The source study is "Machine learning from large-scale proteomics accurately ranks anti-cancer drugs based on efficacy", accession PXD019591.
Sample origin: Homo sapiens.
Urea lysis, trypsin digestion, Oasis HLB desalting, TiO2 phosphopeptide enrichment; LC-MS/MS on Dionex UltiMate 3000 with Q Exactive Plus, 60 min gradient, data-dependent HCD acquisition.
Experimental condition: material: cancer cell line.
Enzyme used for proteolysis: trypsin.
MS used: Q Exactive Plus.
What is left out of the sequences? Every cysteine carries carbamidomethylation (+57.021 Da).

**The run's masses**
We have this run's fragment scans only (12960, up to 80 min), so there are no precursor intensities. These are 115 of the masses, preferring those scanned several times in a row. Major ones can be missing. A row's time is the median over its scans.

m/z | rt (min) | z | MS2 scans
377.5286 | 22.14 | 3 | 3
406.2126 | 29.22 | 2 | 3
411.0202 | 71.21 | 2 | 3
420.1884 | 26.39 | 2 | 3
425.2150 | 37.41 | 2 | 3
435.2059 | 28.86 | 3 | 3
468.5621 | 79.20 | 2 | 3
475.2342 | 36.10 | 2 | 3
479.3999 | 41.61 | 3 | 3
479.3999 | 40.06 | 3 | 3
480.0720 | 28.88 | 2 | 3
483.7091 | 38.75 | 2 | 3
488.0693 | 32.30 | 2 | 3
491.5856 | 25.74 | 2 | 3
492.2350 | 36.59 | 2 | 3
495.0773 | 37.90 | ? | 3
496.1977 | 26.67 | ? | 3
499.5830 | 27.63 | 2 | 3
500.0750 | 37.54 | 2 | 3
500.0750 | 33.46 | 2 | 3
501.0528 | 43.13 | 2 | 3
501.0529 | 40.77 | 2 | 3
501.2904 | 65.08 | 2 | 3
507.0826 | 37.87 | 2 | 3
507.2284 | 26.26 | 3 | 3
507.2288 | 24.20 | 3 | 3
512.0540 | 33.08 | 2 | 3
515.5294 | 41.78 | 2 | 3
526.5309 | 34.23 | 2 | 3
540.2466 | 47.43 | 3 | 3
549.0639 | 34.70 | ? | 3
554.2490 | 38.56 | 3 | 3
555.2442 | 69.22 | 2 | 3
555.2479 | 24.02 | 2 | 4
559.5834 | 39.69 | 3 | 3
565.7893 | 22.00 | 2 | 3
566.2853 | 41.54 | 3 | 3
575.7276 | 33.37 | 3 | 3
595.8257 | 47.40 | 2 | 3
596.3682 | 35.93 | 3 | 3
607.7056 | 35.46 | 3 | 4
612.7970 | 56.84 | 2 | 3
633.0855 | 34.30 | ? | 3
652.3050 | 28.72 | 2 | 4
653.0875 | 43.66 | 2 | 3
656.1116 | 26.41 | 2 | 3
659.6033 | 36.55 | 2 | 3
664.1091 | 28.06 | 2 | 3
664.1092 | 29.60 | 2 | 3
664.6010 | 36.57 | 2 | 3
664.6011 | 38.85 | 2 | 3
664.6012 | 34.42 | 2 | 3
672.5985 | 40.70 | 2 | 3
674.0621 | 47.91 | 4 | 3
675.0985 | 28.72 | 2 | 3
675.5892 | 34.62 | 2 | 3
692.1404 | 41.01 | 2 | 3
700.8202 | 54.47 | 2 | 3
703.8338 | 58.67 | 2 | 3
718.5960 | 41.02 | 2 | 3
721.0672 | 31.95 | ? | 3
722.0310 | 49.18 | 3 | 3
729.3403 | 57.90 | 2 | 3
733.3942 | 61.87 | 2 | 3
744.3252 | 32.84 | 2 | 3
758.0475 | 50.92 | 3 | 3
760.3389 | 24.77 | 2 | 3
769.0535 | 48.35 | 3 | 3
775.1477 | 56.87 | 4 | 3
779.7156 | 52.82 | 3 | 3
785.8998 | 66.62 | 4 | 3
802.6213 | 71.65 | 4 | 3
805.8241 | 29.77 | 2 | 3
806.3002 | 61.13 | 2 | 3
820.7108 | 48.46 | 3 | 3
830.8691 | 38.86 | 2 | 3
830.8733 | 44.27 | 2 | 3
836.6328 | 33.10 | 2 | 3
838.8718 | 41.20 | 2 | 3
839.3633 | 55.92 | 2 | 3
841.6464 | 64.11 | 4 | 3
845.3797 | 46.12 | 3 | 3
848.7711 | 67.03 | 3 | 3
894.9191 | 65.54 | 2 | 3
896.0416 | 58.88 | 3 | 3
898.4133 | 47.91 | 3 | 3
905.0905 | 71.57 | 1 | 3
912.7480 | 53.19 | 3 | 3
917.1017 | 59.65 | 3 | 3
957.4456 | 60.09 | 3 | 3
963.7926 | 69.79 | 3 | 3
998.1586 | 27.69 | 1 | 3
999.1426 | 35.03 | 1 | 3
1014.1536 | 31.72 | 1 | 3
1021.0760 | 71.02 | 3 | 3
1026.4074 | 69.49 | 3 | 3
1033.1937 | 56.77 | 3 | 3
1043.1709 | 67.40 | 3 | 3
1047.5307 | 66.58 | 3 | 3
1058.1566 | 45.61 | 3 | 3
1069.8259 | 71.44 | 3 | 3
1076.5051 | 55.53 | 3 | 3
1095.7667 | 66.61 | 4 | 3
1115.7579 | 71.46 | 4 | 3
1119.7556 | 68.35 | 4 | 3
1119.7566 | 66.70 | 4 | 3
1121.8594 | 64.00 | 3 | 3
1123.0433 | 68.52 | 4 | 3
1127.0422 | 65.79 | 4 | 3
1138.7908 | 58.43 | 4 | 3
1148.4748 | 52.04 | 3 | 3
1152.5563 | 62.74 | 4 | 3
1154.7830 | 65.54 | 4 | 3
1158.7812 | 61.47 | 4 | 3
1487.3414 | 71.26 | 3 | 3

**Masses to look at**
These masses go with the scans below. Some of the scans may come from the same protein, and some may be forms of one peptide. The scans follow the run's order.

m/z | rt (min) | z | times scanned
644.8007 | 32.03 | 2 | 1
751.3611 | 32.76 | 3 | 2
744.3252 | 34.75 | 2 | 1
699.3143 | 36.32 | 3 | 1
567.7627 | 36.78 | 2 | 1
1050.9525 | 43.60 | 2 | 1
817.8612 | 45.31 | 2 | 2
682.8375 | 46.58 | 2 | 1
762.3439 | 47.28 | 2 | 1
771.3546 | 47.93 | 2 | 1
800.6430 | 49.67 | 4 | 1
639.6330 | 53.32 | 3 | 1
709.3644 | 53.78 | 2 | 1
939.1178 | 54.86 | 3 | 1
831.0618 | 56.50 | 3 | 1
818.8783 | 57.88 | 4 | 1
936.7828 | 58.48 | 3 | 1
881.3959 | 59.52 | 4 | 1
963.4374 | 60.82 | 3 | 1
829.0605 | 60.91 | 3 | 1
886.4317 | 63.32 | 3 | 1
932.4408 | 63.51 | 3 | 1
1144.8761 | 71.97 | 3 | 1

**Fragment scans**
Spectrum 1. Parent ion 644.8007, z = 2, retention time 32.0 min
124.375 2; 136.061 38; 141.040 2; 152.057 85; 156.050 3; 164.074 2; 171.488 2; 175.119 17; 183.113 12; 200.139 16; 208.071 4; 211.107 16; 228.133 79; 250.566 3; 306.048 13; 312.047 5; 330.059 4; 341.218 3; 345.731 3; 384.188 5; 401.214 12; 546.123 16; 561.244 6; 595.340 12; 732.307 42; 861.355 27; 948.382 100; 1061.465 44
Peak assignments:
m/z 175.119: y1
m/z 200.139: a2
m/z 211.107: b2-NH3
m/z 228.133: b2
m/z 341.218: b3
m/z 384.188: y3-NH3
m/z 401.214: y3
m/z 561.244: y4
m/z 732.307: y6
m/z 861.355: y7
m/z 948.382: y8
m/z 1061.465: y9
Top hit: INISEGNCPER [99%]

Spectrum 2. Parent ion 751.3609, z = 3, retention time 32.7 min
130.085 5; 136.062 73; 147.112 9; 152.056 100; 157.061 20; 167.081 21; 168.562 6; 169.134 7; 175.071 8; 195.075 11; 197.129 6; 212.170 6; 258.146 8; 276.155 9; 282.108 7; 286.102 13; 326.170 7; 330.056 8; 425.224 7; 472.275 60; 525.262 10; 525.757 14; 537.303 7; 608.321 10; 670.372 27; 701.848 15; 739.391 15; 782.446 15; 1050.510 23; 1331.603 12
Peak assignments:
m/z 130.085: y1-NH3
m/z 147.112: y1
m/z 157.061: b2-H2O
m/z 175.071: b2
m/z 258.146: y2-H2O
m/z 276.155: y2
m/z 286.102: b3-H2O
m/z 326.170: int(EPV)
m/z 472.275: y4
m/z 670.372: y6
m/z 739.391: y7-H3PO4
Top hit: SSEPVKETVQTTQS[+79.9663]PTPVEK [85%]

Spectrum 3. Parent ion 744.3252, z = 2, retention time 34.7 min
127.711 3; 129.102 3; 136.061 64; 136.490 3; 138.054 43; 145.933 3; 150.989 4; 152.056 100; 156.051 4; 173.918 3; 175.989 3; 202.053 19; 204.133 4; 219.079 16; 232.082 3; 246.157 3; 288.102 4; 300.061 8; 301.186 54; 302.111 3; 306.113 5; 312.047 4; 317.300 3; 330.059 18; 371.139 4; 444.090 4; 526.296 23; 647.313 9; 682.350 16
Peak assignments:
m/z 129.102: y1-H2O
m/z 204.133: y2
m/z 219.079: b2
m/z 288.102: b3-H2O
m/z 301.186: y3
m/z 306.113: b3
m/z 526.296: y5
m/z 682.350: y7-H3PO4
Top hit: AM[+15.9949]STTSISS[+79.9663]PQPGK [65%] / AM[+15.9949]STTSIS[+79.9663]SPQPGK [20%]

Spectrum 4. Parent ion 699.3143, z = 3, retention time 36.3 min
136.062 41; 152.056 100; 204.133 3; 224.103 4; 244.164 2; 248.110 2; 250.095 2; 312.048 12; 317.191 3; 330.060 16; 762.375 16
Peak assignments:
m/z 204.133: y2
Top hit: [+42.0106]-MERSGQRVTTWDCDQGK [35%]

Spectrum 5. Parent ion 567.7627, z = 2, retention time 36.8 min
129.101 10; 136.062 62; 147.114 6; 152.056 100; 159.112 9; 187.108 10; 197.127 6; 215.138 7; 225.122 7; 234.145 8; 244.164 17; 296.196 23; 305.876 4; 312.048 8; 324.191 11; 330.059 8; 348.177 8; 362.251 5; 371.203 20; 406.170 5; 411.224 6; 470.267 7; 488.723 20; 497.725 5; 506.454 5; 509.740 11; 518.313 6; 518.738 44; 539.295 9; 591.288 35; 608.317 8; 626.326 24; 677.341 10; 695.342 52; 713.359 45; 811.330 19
Peak assignments:
m/z 129.101: y1-H2O
m/z 147.114: y1
m/z 197.127: a2
m/z 225.122: b2
m/z 234.145: y2
m/z 296.196: a3
m/z 324.191: b3
m/z 371.203: y3
m/z 406.170: y7++
m/z 411.224: b4
m/z 470.267: y4
m/z 539.295: y5-H3PO4
m/z 626.326: y6-H3PO4
m/z 713.359: y7-H3PO4
m/z 811.330: y7
Top hit: [-17.0265]-QLVSSS[+79.9663]VHSK [80%] / [-17.0265]-QLVSS[+79.9663]SVHSK [20%]

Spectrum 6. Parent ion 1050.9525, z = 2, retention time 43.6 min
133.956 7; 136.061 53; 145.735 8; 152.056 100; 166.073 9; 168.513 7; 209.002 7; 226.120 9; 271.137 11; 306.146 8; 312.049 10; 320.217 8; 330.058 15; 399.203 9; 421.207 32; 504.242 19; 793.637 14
Peak assignments:
m/z 271.137: b3
m/z 306.146: y3-H2O
m/z 399.203: b4
m/z 421.207: y4
m/z 504.242: y5-H3PO4
Top hit: AAQQAASSSGQGQQAQT[+79.9663]PTGF [50%]

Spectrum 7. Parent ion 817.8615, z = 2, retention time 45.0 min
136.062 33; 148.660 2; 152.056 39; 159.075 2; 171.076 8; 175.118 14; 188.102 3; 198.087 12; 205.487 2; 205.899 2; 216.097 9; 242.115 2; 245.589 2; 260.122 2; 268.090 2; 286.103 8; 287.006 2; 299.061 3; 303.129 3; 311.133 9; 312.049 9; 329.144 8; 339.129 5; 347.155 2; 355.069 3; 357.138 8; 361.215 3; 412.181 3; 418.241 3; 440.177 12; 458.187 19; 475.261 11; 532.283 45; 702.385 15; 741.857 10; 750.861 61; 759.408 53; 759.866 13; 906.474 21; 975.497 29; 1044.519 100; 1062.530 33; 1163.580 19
Peak assignments:
m/z 159.075: int(SA)
m/z 175.118: y1
m/z 188.102: a2
m/z 198.087: b2-H2O
m/z 216.097: b2
m/z 260.122: int(SAT)
m/z 286.103: b3-NH3
m/z 303.129: b3
m/z 347.155: int(SSAT)
m/z 357.138: b4-NH3
m/z 361.215: y3
m/z 418.241: y4
m/z 458.187: b5-NH3
m/z 475.261: y5
m/z 532.283: y6
m/z 702.385: y8
m/z 759.408: y9
m/z 906.474: y10
m/z 975.497: y11-H3PO4
m/z 1062.530: y12-H3PO4
m/z 1163.580: y13-H3PO4
Top hit: QSSATSS[+79.9663]FGGLGGGSVR [90%] / QSSATS[+79.9663]SFGGLGGGSVR [5%]

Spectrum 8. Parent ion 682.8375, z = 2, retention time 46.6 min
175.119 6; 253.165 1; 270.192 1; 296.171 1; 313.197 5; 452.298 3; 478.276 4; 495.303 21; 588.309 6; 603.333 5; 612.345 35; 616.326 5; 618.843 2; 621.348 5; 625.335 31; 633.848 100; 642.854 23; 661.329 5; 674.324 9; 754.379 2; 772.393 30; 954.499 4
Peak assignments: no ion series assigned
Top hit: no confident match

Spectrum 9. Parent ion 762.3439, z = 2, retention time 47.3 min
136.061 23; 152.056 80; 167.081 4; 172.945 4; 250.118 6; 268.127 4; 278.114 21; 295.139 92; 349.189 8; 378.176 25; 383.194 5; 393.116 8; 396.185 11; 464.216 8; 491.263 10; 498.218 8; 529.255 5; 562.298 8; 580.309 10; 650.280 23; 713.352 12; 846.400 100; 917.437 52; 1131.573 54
Peak assignments:
m/z 167.081: b2-H3PO4
m/z 295.139: b3-H3PO4
m/z 349.189: y3
m/z 383.194: int(PVGE)
m/z 393.116: b3
m/z 396.185: b4-H3PO4
m/z 464.216: y4
m/z 498.218: int(PVGED)
m/z 580.309: b6-H3PO4
m/z 650.280: y6
m/z 713.352: precursor-H3PO4++
m/z 846.400: y8
m/z 917.437: y9
m/z 1131.573: y11
Top hit: S[+79.9663]PQTLAPVGEDAMK [99%]

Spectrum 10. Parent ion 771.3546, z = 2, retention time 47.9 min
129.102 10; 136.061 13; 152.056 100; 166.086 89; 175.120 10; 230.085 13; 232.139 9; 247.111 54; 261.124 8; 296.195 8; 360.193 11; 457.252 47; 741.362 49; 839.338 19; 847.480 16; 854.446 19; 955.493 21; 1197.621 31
Peak assignments:
m/z 175.120: y1
m/z 232.139: y2
m/z 247.111: b2
m/z 261.124: int(M[+15.9949]L)
m/z 296.195: b3-CH4SO
m/z 360.193: b3
m/z 457.252: y4
m/z 741.362: y7-H3PO4
m/z 839.338: y7
m/z 854.446: y8-H3PO4
m/z 955.493: y9-H3PO4
m/z 1197.621: y11-H3PO4
Top hit: VM[+15.9949]LETLSQS[+79.9663]PQGR [85%] / VM[+15.9949]LETLS[+79.9663]QSPQGR [15%]

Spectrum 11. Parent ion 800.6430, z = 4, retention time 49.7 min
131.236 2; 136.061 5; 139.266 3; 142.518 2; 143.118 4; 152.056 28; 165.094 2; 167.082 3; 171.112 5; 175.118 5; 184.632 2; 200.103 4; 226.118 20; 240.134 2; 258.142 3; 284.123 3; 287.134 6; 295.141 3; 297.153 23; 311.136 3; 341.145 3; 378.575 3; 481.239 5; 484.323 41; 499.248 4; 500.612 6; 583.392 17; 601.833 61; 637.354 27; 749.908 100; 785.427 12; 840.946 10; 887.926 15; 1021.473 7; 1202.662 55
Peak assignments:
m/z 143.118: a2
m/z 171.112: b2
m/z 175.118: y1
m/z 200.103: int(AQ)
m/z 226.118: int(PQ)
m/z 240.134: b3-H2O
m/z 258.142: b3
m/z 284.123: int(PGE)
m/z 287.134: int(QSA)
m/z 297.153: b4-H2O
m/z 341.145: int(PGEG)
m/z 481.239: b6-H2O
m/z 484.323: y4
m/z 499.248: b6
m/z 583.392: y5
m/z 601.833: y11++
m/z 637.354: y12++
m/z 749.908: y14++
m/z 785.427: y15++
m/z 840.946: y16-NH3++
m/z 1202.662: y11
Top hit: VASGPSPGEGIS[+79.9663]PQSAQAPQAPGDNHVVPVLR [65%] / VASGPSPGEGISPQS[+79.9663]AQAPQAPGDNHVVPVLR [15%] / VASGPS[+79.9663]PGEGISPQSAQAPQAPGDNHVVPVLR [5%]

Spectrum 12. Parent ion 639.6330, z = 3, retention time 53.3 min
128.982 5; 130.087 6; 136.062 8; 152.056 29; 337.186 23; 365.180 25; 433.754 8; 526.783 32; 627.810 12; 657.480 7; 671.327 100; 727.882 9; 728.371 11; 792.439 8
Peak assignments:
m/z 365.180: b4-H3PO4
m/z 433.754: y8++
m/z 526.783: y10++
m/z 627.810: y12++
m/z 671.327: y13++
m/z 727.882: y14++
m/z 792.439: y7-NH3
Top hit: [-17.0265]-QLS[+79.9663]ALSSDGEGQGRPVPR [90%]

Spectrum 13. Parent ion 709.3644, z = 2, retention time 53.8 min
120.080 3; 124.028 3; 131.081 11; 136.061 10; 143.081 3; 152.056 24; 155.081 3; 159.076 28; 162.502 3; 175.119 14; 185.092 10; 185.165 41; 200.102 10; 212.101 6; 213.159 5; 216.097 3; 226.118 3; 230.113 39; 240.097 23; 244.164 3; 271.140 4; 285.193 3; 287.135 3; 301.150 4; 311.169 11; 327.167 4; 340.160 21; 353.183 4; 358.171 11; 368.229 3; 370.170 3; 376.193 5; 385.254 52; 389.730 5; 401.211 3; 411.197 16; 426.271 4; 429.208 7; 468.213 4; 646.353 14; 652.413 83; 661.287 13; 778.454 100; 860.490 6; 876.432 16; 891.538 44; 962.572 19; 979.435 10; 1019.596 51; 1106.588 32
Peak assignments:
m/z 131.081: a2
m/z 143.081: int(AA)
m/z 155.081: int(PG)
m/z 159.076: b2
m/z 175.119: y1
m/z 200.102: int(AAG)
m/z 212.101: b3-H2O
m/z 230.113: b3
m/z 271.140: int(AAAG)
m/z 301.150: b4
m/z 340.160: b5-H2O
m/z 358.171: b5
m/z 368.229: y3-NH3
m/z 385.254: y3
m/z 389.730: y8-H3PO4++
m/z 401.211: a6
m/z 411.197: b6-H2O
m/z 429.208: b6
m/z 652.413: y6
m/z 778.454: y8-H3PO4
m/z 876.432: y8
m/z 891.538: y9-H3PO4
m/z 962.572: y10-H3PO4
m/z 1019.596: y11-H3PO4
Top hit: SAAAGALGS[+79.9663]PGLPLR [99%]

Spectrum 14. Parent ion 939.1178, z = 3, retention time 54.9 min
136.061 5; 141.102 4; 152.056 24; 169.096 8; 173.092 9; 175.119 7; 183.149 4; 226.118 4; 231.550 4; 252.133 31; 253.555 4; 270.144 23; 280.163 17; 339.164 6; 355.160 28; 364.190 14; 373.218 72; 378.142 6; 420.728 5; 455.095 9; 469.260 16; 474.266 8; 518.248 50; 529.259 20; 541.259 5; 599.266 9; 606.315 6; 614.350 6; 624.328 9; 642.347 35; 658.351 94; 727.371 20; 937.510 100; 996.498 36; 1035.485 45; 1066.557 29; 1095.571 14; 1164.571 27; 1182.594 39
Peak assignments:
m/z 141.102: int(PA-CO)
m/z 169.096: int(PA)
m/z 173.092: int(AT)
m/z 175.119: y1
m/z 183.149: a2
m/z 252.133: int(PAT-H2O)
m/z 270.144: int(PAT)
m/z 280.163: b3-H2O
m/z 355.160: int(PAAD)
m/z 364.190: y7-H3PO4++
m/z 373.218: y3
m/z 378.142: int(PLS[+79.9663])
m/z 420.728: y8-H3PO4++
m/z 469.260: y9-H3PO4++
m/z 474.266: y4
m/z 518.248: y9++
m/z 529.259: b6
m/z 541.259: int(PAADVS)
m/z 599.266: int(PATAEE)
m/z 614.350: a7
m/z 624.328: b7-H2O
m/z 642.347: b7
m/z 658.351: y6
m/z 727.371: y7-H3PO4
m/z 937.510: y9-H3PO4
m/z 996.498: b11
m/z 1035.485: y9
m/z 1066.557: y10-H3PO4
m/z 1095.571: b12
m/z 1182.594: b13
Top hit: LPSSSGLPAADVSPATAEEPLS[+79.9663]PSTPTR [90%]

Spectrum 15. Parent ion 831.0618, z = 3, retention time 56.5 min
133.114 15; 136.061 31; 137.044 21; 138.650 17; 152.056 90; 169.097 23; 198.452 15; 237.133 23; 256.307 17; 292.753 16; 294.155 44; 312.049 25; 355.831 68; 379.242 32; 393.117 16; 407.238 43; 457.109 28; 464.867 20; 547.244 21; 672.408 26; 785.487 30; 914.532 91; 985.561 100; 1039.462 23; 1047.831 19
Peak assignments:
m/z 237.133: b2
m/z 294.155: b3
m/z 379.242: a4
m/z 407.238: b4
m/z 672.408: y6
m/z 785.487: y7
m/z 914.532: y8
m/z 985.561: y9
m/z 1039.462: b10-H2O
Top hit: VHGLPTTS[+79.9663]PSGM[+15.9949]NMAELAQQVVK [55%] / VHGLPTT[+79.9663]SPSGM[+15.9949]NMAELAQQVVK [10%] / VHGLPTTSPS[+79.9663]GM[+15.9949]NMAELAQQVVK [10%] / VHGLPT[+79.9663]TSPSGM[+15.9949]NMAELAQQVVK [5%]

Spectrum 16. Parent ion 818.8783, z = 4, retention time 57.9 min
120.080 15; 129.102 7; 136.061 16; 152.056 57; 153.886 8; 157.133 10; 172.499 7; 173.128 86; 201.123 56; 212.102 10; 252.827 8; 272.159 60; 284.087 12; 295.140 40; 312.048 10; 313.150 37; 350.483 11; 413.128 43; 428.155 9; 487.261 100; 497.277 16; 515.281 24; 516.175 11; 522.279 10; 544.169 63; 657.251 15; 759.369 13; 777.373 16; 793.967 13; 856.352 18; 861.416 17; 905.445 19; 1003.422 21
Peak assignments:
m/z 120.080: imm(F)
m/z 173.128: a2
m/z 201.123: b2
m/z 212.102: int(PGG)
m/z 272.159: b3
m/z 313.150: int(TPGG)
m/z 428.155: int(LFS[+79.9663])
m/z 487.261: y5
m/z 856.352: y8
m/z 905.445: y9-H3PO4
m/z 1003.422: y9
Top hit: TVAISDAAQLPHDYCTTPGGTLFS[+79.9663]TTPGGTR [30%] / TVAISDAAQLPHDYCTTPGGTLFSTT[+79.9663]PGGTR [20%] / TVAISDAAQLPHDYCTTPGGTLFST[+79.9663]TPGGTR [10%]

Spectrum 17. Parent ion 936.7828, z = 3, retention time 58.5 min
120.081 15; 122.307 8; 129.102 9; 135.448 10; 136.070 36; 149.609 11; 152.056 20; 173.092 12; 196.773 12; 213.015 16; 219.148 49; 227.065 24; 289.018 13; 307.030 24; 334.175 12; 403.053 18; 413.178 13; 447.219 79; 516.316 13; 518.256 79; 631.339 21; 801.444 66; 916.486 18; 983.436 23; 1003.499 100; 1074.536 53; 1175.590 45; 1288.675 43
Peak assignments:
m/z 120.081: imm(F)
m/z 129.102: y1-H2O
m/z 173.092: int(TA)
m/z 219.148: a2
m/z 334.175: b3
m/z 447.219: y4
m/z 518.256: y5
m/z 631.339: y6
m/z 801.444: y8
m/z 1003.499: y10
m/z 1074.536: y11
m/z 1175.590: y12
m/z 1288.675: y13
Top hit: FVSSSSSGAYGGGYGGVLTASDGLLAGNEK [90%]

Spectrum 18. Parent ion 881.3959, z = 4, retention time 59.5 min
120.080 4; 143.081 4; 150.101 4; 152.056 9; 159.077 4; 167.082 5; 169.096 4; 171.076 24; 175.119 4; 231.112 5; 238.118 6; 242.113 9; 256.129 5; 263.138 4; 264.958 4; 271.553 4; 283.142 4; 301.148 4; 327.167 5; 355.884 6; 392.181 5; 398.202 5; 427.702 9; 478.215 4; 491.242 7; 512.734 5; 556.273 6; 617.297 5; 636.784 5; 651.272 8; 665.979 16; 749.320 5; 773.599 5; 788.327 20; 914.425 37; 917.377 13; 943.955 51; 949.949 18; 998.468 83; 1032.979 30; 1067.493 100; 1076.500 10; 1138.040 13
Peak assignments:
m/z 143.081: int(AA)
m/z 159.077: int(SA)
m/z 169.096: int(AP)
m/z 171.076: b2-H2O
m/z 175.119: y1
m/z 238.118: int(APS-H2O)
m/z 242.113: b3-H2O
m/z 256.129: int(APS)
m/z 301.148: int(SAAA)
m/z 327.167: int(APSA)
m/z 398.202: int(PSAAA)
m/z 491.242: y4
m/z 636.784: y10++
m/z 651.272: y5
m/z 665.979: y19+++
m/z 788.327: y6
m/z 914.425: y17++
m/z 917.377: y7
m/z 949.949: y18++
m/z 998.468: y19++
m/z 1032.979: y20-H3PO4++
m/z 1076.500: y21-H3PO4++
Top hit: STAPSAAASASASAAASS[+79.9663]PAGGGAEALELLEHCGVCR [80%]

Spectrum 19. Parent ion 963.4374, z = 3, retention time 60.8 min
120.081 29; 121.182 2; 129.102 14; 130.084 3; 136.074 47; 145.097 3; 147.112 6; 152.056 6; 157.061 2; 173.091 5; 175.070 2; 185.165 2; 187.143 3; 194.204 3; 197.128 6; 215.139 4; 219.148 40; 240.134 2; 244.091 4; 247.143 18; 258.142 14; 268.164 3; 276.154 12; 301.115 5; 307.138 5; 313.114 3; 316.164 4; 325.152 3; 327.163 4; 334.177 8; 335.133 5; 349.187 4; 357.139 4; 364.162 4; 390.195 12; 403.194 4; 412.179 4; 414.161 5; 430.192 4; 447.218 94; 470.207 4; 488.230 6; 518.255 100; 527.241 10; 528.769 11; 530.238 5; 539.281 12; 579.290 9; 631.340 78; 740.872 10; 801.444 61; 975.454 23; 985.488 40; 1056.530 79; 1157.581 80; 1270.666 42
Against scan 17, the neutral mass is about 79.96 Da heavier. Shared peaks include scan 17's b3, y4, y5, y6 and y8.
Peak assignments:
m/z 120.081: imm(F)
m/z 129.102: y1-H2O
m/z 130.084: y1-NH3
m/z 136.074: imm(Y)
m/z 145.097: int(TA-CO)
m/z 147.112: y1
m/z 157.061: int(SS-H2O)
m/z 173.091: int(TA)
m/z 175.070: int(SS)
m/z 187.143: int(LT-CO)
m/z 197.128: int(LT-H2O)
m/z 215.139: int(LT)
m/z 219.148: a2
m/z 244.091: int(NE)
m/z 247.143: b2
m/z 258.142: y2-H2O
m/z 276.154: y2
m/z 301.115: int(GNE)
m/z 316.164: b3-H2O
m/z 334.177: b3
m/z 335.133: int(YGGG)
m/z 390.195: y3
m/z 403.194: b4-H2O
m/z 430.192: y4-NH3
m/z 447.218: y4
m/z 518.255: y5
m/z 528.769: y11-H3PO4++
m/z 579.290: y12-H3PO4++
m/z 631.340: y6
m/z 801.444: y8
m/z 985.488: y10-H3PO4
m/z 1056.530: y11-H3PO4
m/z 1157.581: y12-H3PO4
m/z 1270.666: y13-H3PO4
Top hit: FVSSSSSGAYGGGYGGVLTAS[+79.9663]DGLLAGNEK [90%]

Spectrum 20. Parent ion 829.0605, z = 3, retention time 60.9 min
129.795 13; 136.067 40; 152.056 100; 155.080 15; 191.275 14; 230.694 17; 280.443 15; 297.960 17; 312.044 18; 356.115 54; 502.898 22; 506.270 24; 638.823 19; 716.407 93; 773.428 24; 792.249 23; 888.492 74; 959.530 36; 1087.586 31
Peak assignments:
m/z 506.270: y4
m/z 716.407: y6
m/z 888.492: y8
m/z 959.530: y9
m/z 1087.586: y11
Top hit: VYSPS[+79.9663]PSSESPSLGAAATPIIMSR [15%] / VYSPSPSSES[+79.9663]PSLGAAATPIIMSR [15%] / VYS[+79.9663]PSPSSESPSLGAAATPIIMSR [10%] / VY[+79.9663]SPSPSSESPSLGAAATPIIMSR [5%]

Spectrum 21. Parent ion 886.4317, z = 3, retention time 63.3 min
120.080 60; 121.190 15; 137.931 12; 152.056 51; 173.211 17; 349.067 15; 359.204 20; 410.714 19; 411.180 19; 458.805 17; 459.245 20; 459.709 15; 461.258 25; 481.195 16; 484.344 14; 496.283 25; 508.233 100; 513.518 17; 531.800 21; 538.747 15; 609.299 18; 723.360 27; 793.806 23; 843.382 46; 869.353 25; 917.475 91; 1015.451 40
Peak assignments:
m/z 120.080: imm(F)
m/z 359.204: y3
m/z 410.714: y8-H3PO4++
m/z 411.180: y7++
m/z 459.245: y9-H3PO4++
m/z 459.709: y8++
m/z 508.233: y9++
m/z 917.475: y9-H3PO4
m/z 1015.451: y9
Top hit: TPGVLLPGAGGAAGFGMTSPPPPTS[+79.9663]PSR [50%] / TPGVLLPGAGGAAGFGMTSPPPPT[+79.9663]SPSR [10%]

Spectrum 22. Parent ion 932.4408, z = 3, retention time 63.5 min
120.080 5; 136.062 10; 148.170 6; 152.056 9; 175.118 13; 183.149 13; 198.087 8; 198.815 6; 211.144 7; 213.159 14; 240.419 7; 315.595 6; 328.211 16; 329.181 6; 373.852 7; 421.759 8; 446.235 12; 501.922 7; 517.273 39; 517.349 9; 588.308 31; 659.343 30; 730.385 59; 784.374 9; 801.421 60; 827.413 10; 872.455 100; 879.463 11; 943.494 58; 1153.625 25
Peak assignments:
m/z 175.118: y1
m/z 183.149: int(PL-CO)
m/z 211.144: int(PL)
m/z 213.159: b2
m/z 329.181: int(LNT)
m/z 446.235: y4
m/z 517.273: y5
m/z 588.308: y6
m/z 659.343: y7
m/z 730.385: y8
m/z 801.421: y9
m/z 827.413: b8-NH3
m/z 872.455: y10
m/z 943.494: y11
m/z 1153.625: y13
Top hit: VLNTSSLESATDEAGS[+79.9663]PLAAAAAAAAAER [60%] / VLNTSSLES[+79.9663]ATDEAGSPLAAAAAAAAAER [5%] / VLNTS[+79.9663]SLESATDEAGSPLAAAAAAAAAER [5%] / VLNTSS[+79.9663]LESATDEAGSPLAAAAAAAAAER [5%]

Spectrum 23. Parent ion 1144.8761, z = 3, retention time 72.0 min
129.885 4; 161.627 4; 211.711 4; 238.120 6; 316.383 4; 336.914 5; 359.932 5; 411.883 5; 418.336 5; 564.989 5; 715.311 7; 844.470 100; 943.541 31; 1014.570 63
Peak assignments:
m/z 715.311: b7
m/z 844.470: y8
m/z 943.541: y9
m/z 1014.570: y10
Top hit: SCSPSPVS[+79.9663]PQVQPQAADTISDSVAVPASLLGMR [15%] / SCSPSPVSPQVQPQAADTIS[+79.9663]DSVAVPASLLGMR [15%] / SCSPSPVSPQVQPQAADTISDS[+79.9663]VAVPASLLGMR [5%] / SCSPS[+79.9663]PVSPQVQPQAADTISDSVAVPASLLGMR [5%]

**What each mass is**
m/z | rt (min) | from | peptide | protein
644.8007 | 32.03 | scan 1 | INISEGNCPER | PCBP1 (or a close relative)
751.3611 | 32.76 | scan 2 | SSEPVKETVQTTQS[+79.9663]PTPVEK | SCAF8
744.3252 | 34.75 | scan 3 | AM[+15.9949]STTSISS[+79.9663]PQPGK (site uncertain) | DBNL
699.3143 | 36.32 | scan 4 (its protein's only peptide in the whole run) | [+42.0106]-MERSGQRVTTWDCDQGK (only a guess) | SCHIP1, if the peptide is right (rests on one peptide)
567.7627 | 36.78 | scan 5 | [-17.0265]-QLVSSS[+79.9663]VHSK (site uncertain) | CDC42EP4
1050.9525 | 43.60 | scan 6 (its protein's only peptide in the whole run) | AAQQAASSSGQGQQAQT[+79.9663]PTGF (only a guess) | CSNK1A1, if the peptide is right (rests on one peptide)
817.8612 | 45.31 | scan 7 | QSSATSS[+79.9663]FGGLGGGSVR (site uncertain) | KRT19 (or a close relative)
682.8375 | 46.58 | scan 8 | unknown | -
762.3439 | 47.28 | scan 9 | S[+79.9663]PQTLAPVGEDAMK | SYMPK
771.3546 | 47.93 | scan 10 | VM[+15.9949]LETLSQS[+79.9663]PQGR (site uncertain) | PCBP1
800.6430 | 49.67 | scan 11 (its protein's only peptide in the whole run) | VASGPSPGEGIS[+79.9663]PQSAQAPQAPGDNHVVPVLR (site uncertain) | MVP (rests on one peptide)
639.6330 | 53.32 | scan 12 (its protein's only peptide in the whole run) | [-17.0265]-QLS[+79.9663]ALSSDGEGQGRPVPR | ABCC3 (rests on one peptide)
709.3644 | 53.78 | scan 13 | SAAAGALGS[+79.9663]PGLPLR | PPFIA3
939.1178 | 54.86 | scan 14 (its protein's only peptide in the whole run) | LPSSSGLPAADVSPATAEEPLS[+79.9663]PSTPTR | ZZEF1 (rests on one peptide)
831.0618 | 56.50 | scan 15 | VHGLPTTS[+79.9663]PSGM[+15.9949]NMAELAQQVVK (site uncertain) | TFEB
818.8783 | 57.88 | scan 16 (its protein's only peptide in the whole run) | TVAISDAAQLPHDYCTTPGGTLFS[+79.9663]TTPGGTR (only a guess) | EIF4EBP2, if the peptide is right (rests on one peptide)
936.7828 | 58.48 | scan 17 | FVSSSSSGAYGGGYGGVLTASDGLLAGNEK | KRT19 (or a close relative)
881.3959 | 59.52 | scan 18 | STAPSAAASASASAAASS[+79.9663]PAGGGAEALELLEHCGVCR (uncertain) | TRIM28, if the peptide is right
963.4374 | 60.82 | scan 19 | FVSSSSSGAYGGGYGGVLTAS[+79.9663]DGLLAGNEK | KRT19 (or a close relative)
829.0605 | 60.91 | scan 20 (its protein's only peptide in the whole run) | VYSPS[+79.9663]PSSESPSLGAAATPIIMSR (only a guess) | RAP1GAP2, if the peptide is right (rests on one peptide)
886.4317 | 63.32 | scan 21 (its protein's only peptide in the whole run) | TPGVLLPGAGGAAGFGMTSPPPPTS[+79.9663]PSR (uncertain) | EP400 (or a close relative), if the peptide is right (rests on one peptide)
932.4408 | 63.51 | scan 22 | VLNTSSLESATDEAGS[+79.9663]PLAAAAAAAAAER (uncertain) | NBEAL2, if the peptide is right
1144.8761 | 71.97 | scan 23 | SCSPSPVS[+79.9663]PQVQPQAADTISDSVAVPASLLGMR (only a guess) | ANLN, if the peptide is right

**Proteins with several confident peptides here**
- Scans 1 and 10: 2 peptides of Poly(rC)-binding protein 1 (PCBP1, Q15365). These scans cover residues 47-57 and 165-177 of its 356 residues. 1 of the peptides could also come from a close relative.
- Scans 7, 17 and 19: 2 peptides of Keratin, type I cytoskeletal 19 (KRT19, P08727). These scans cover residues 8-24 and 52-81 of its 400 residues.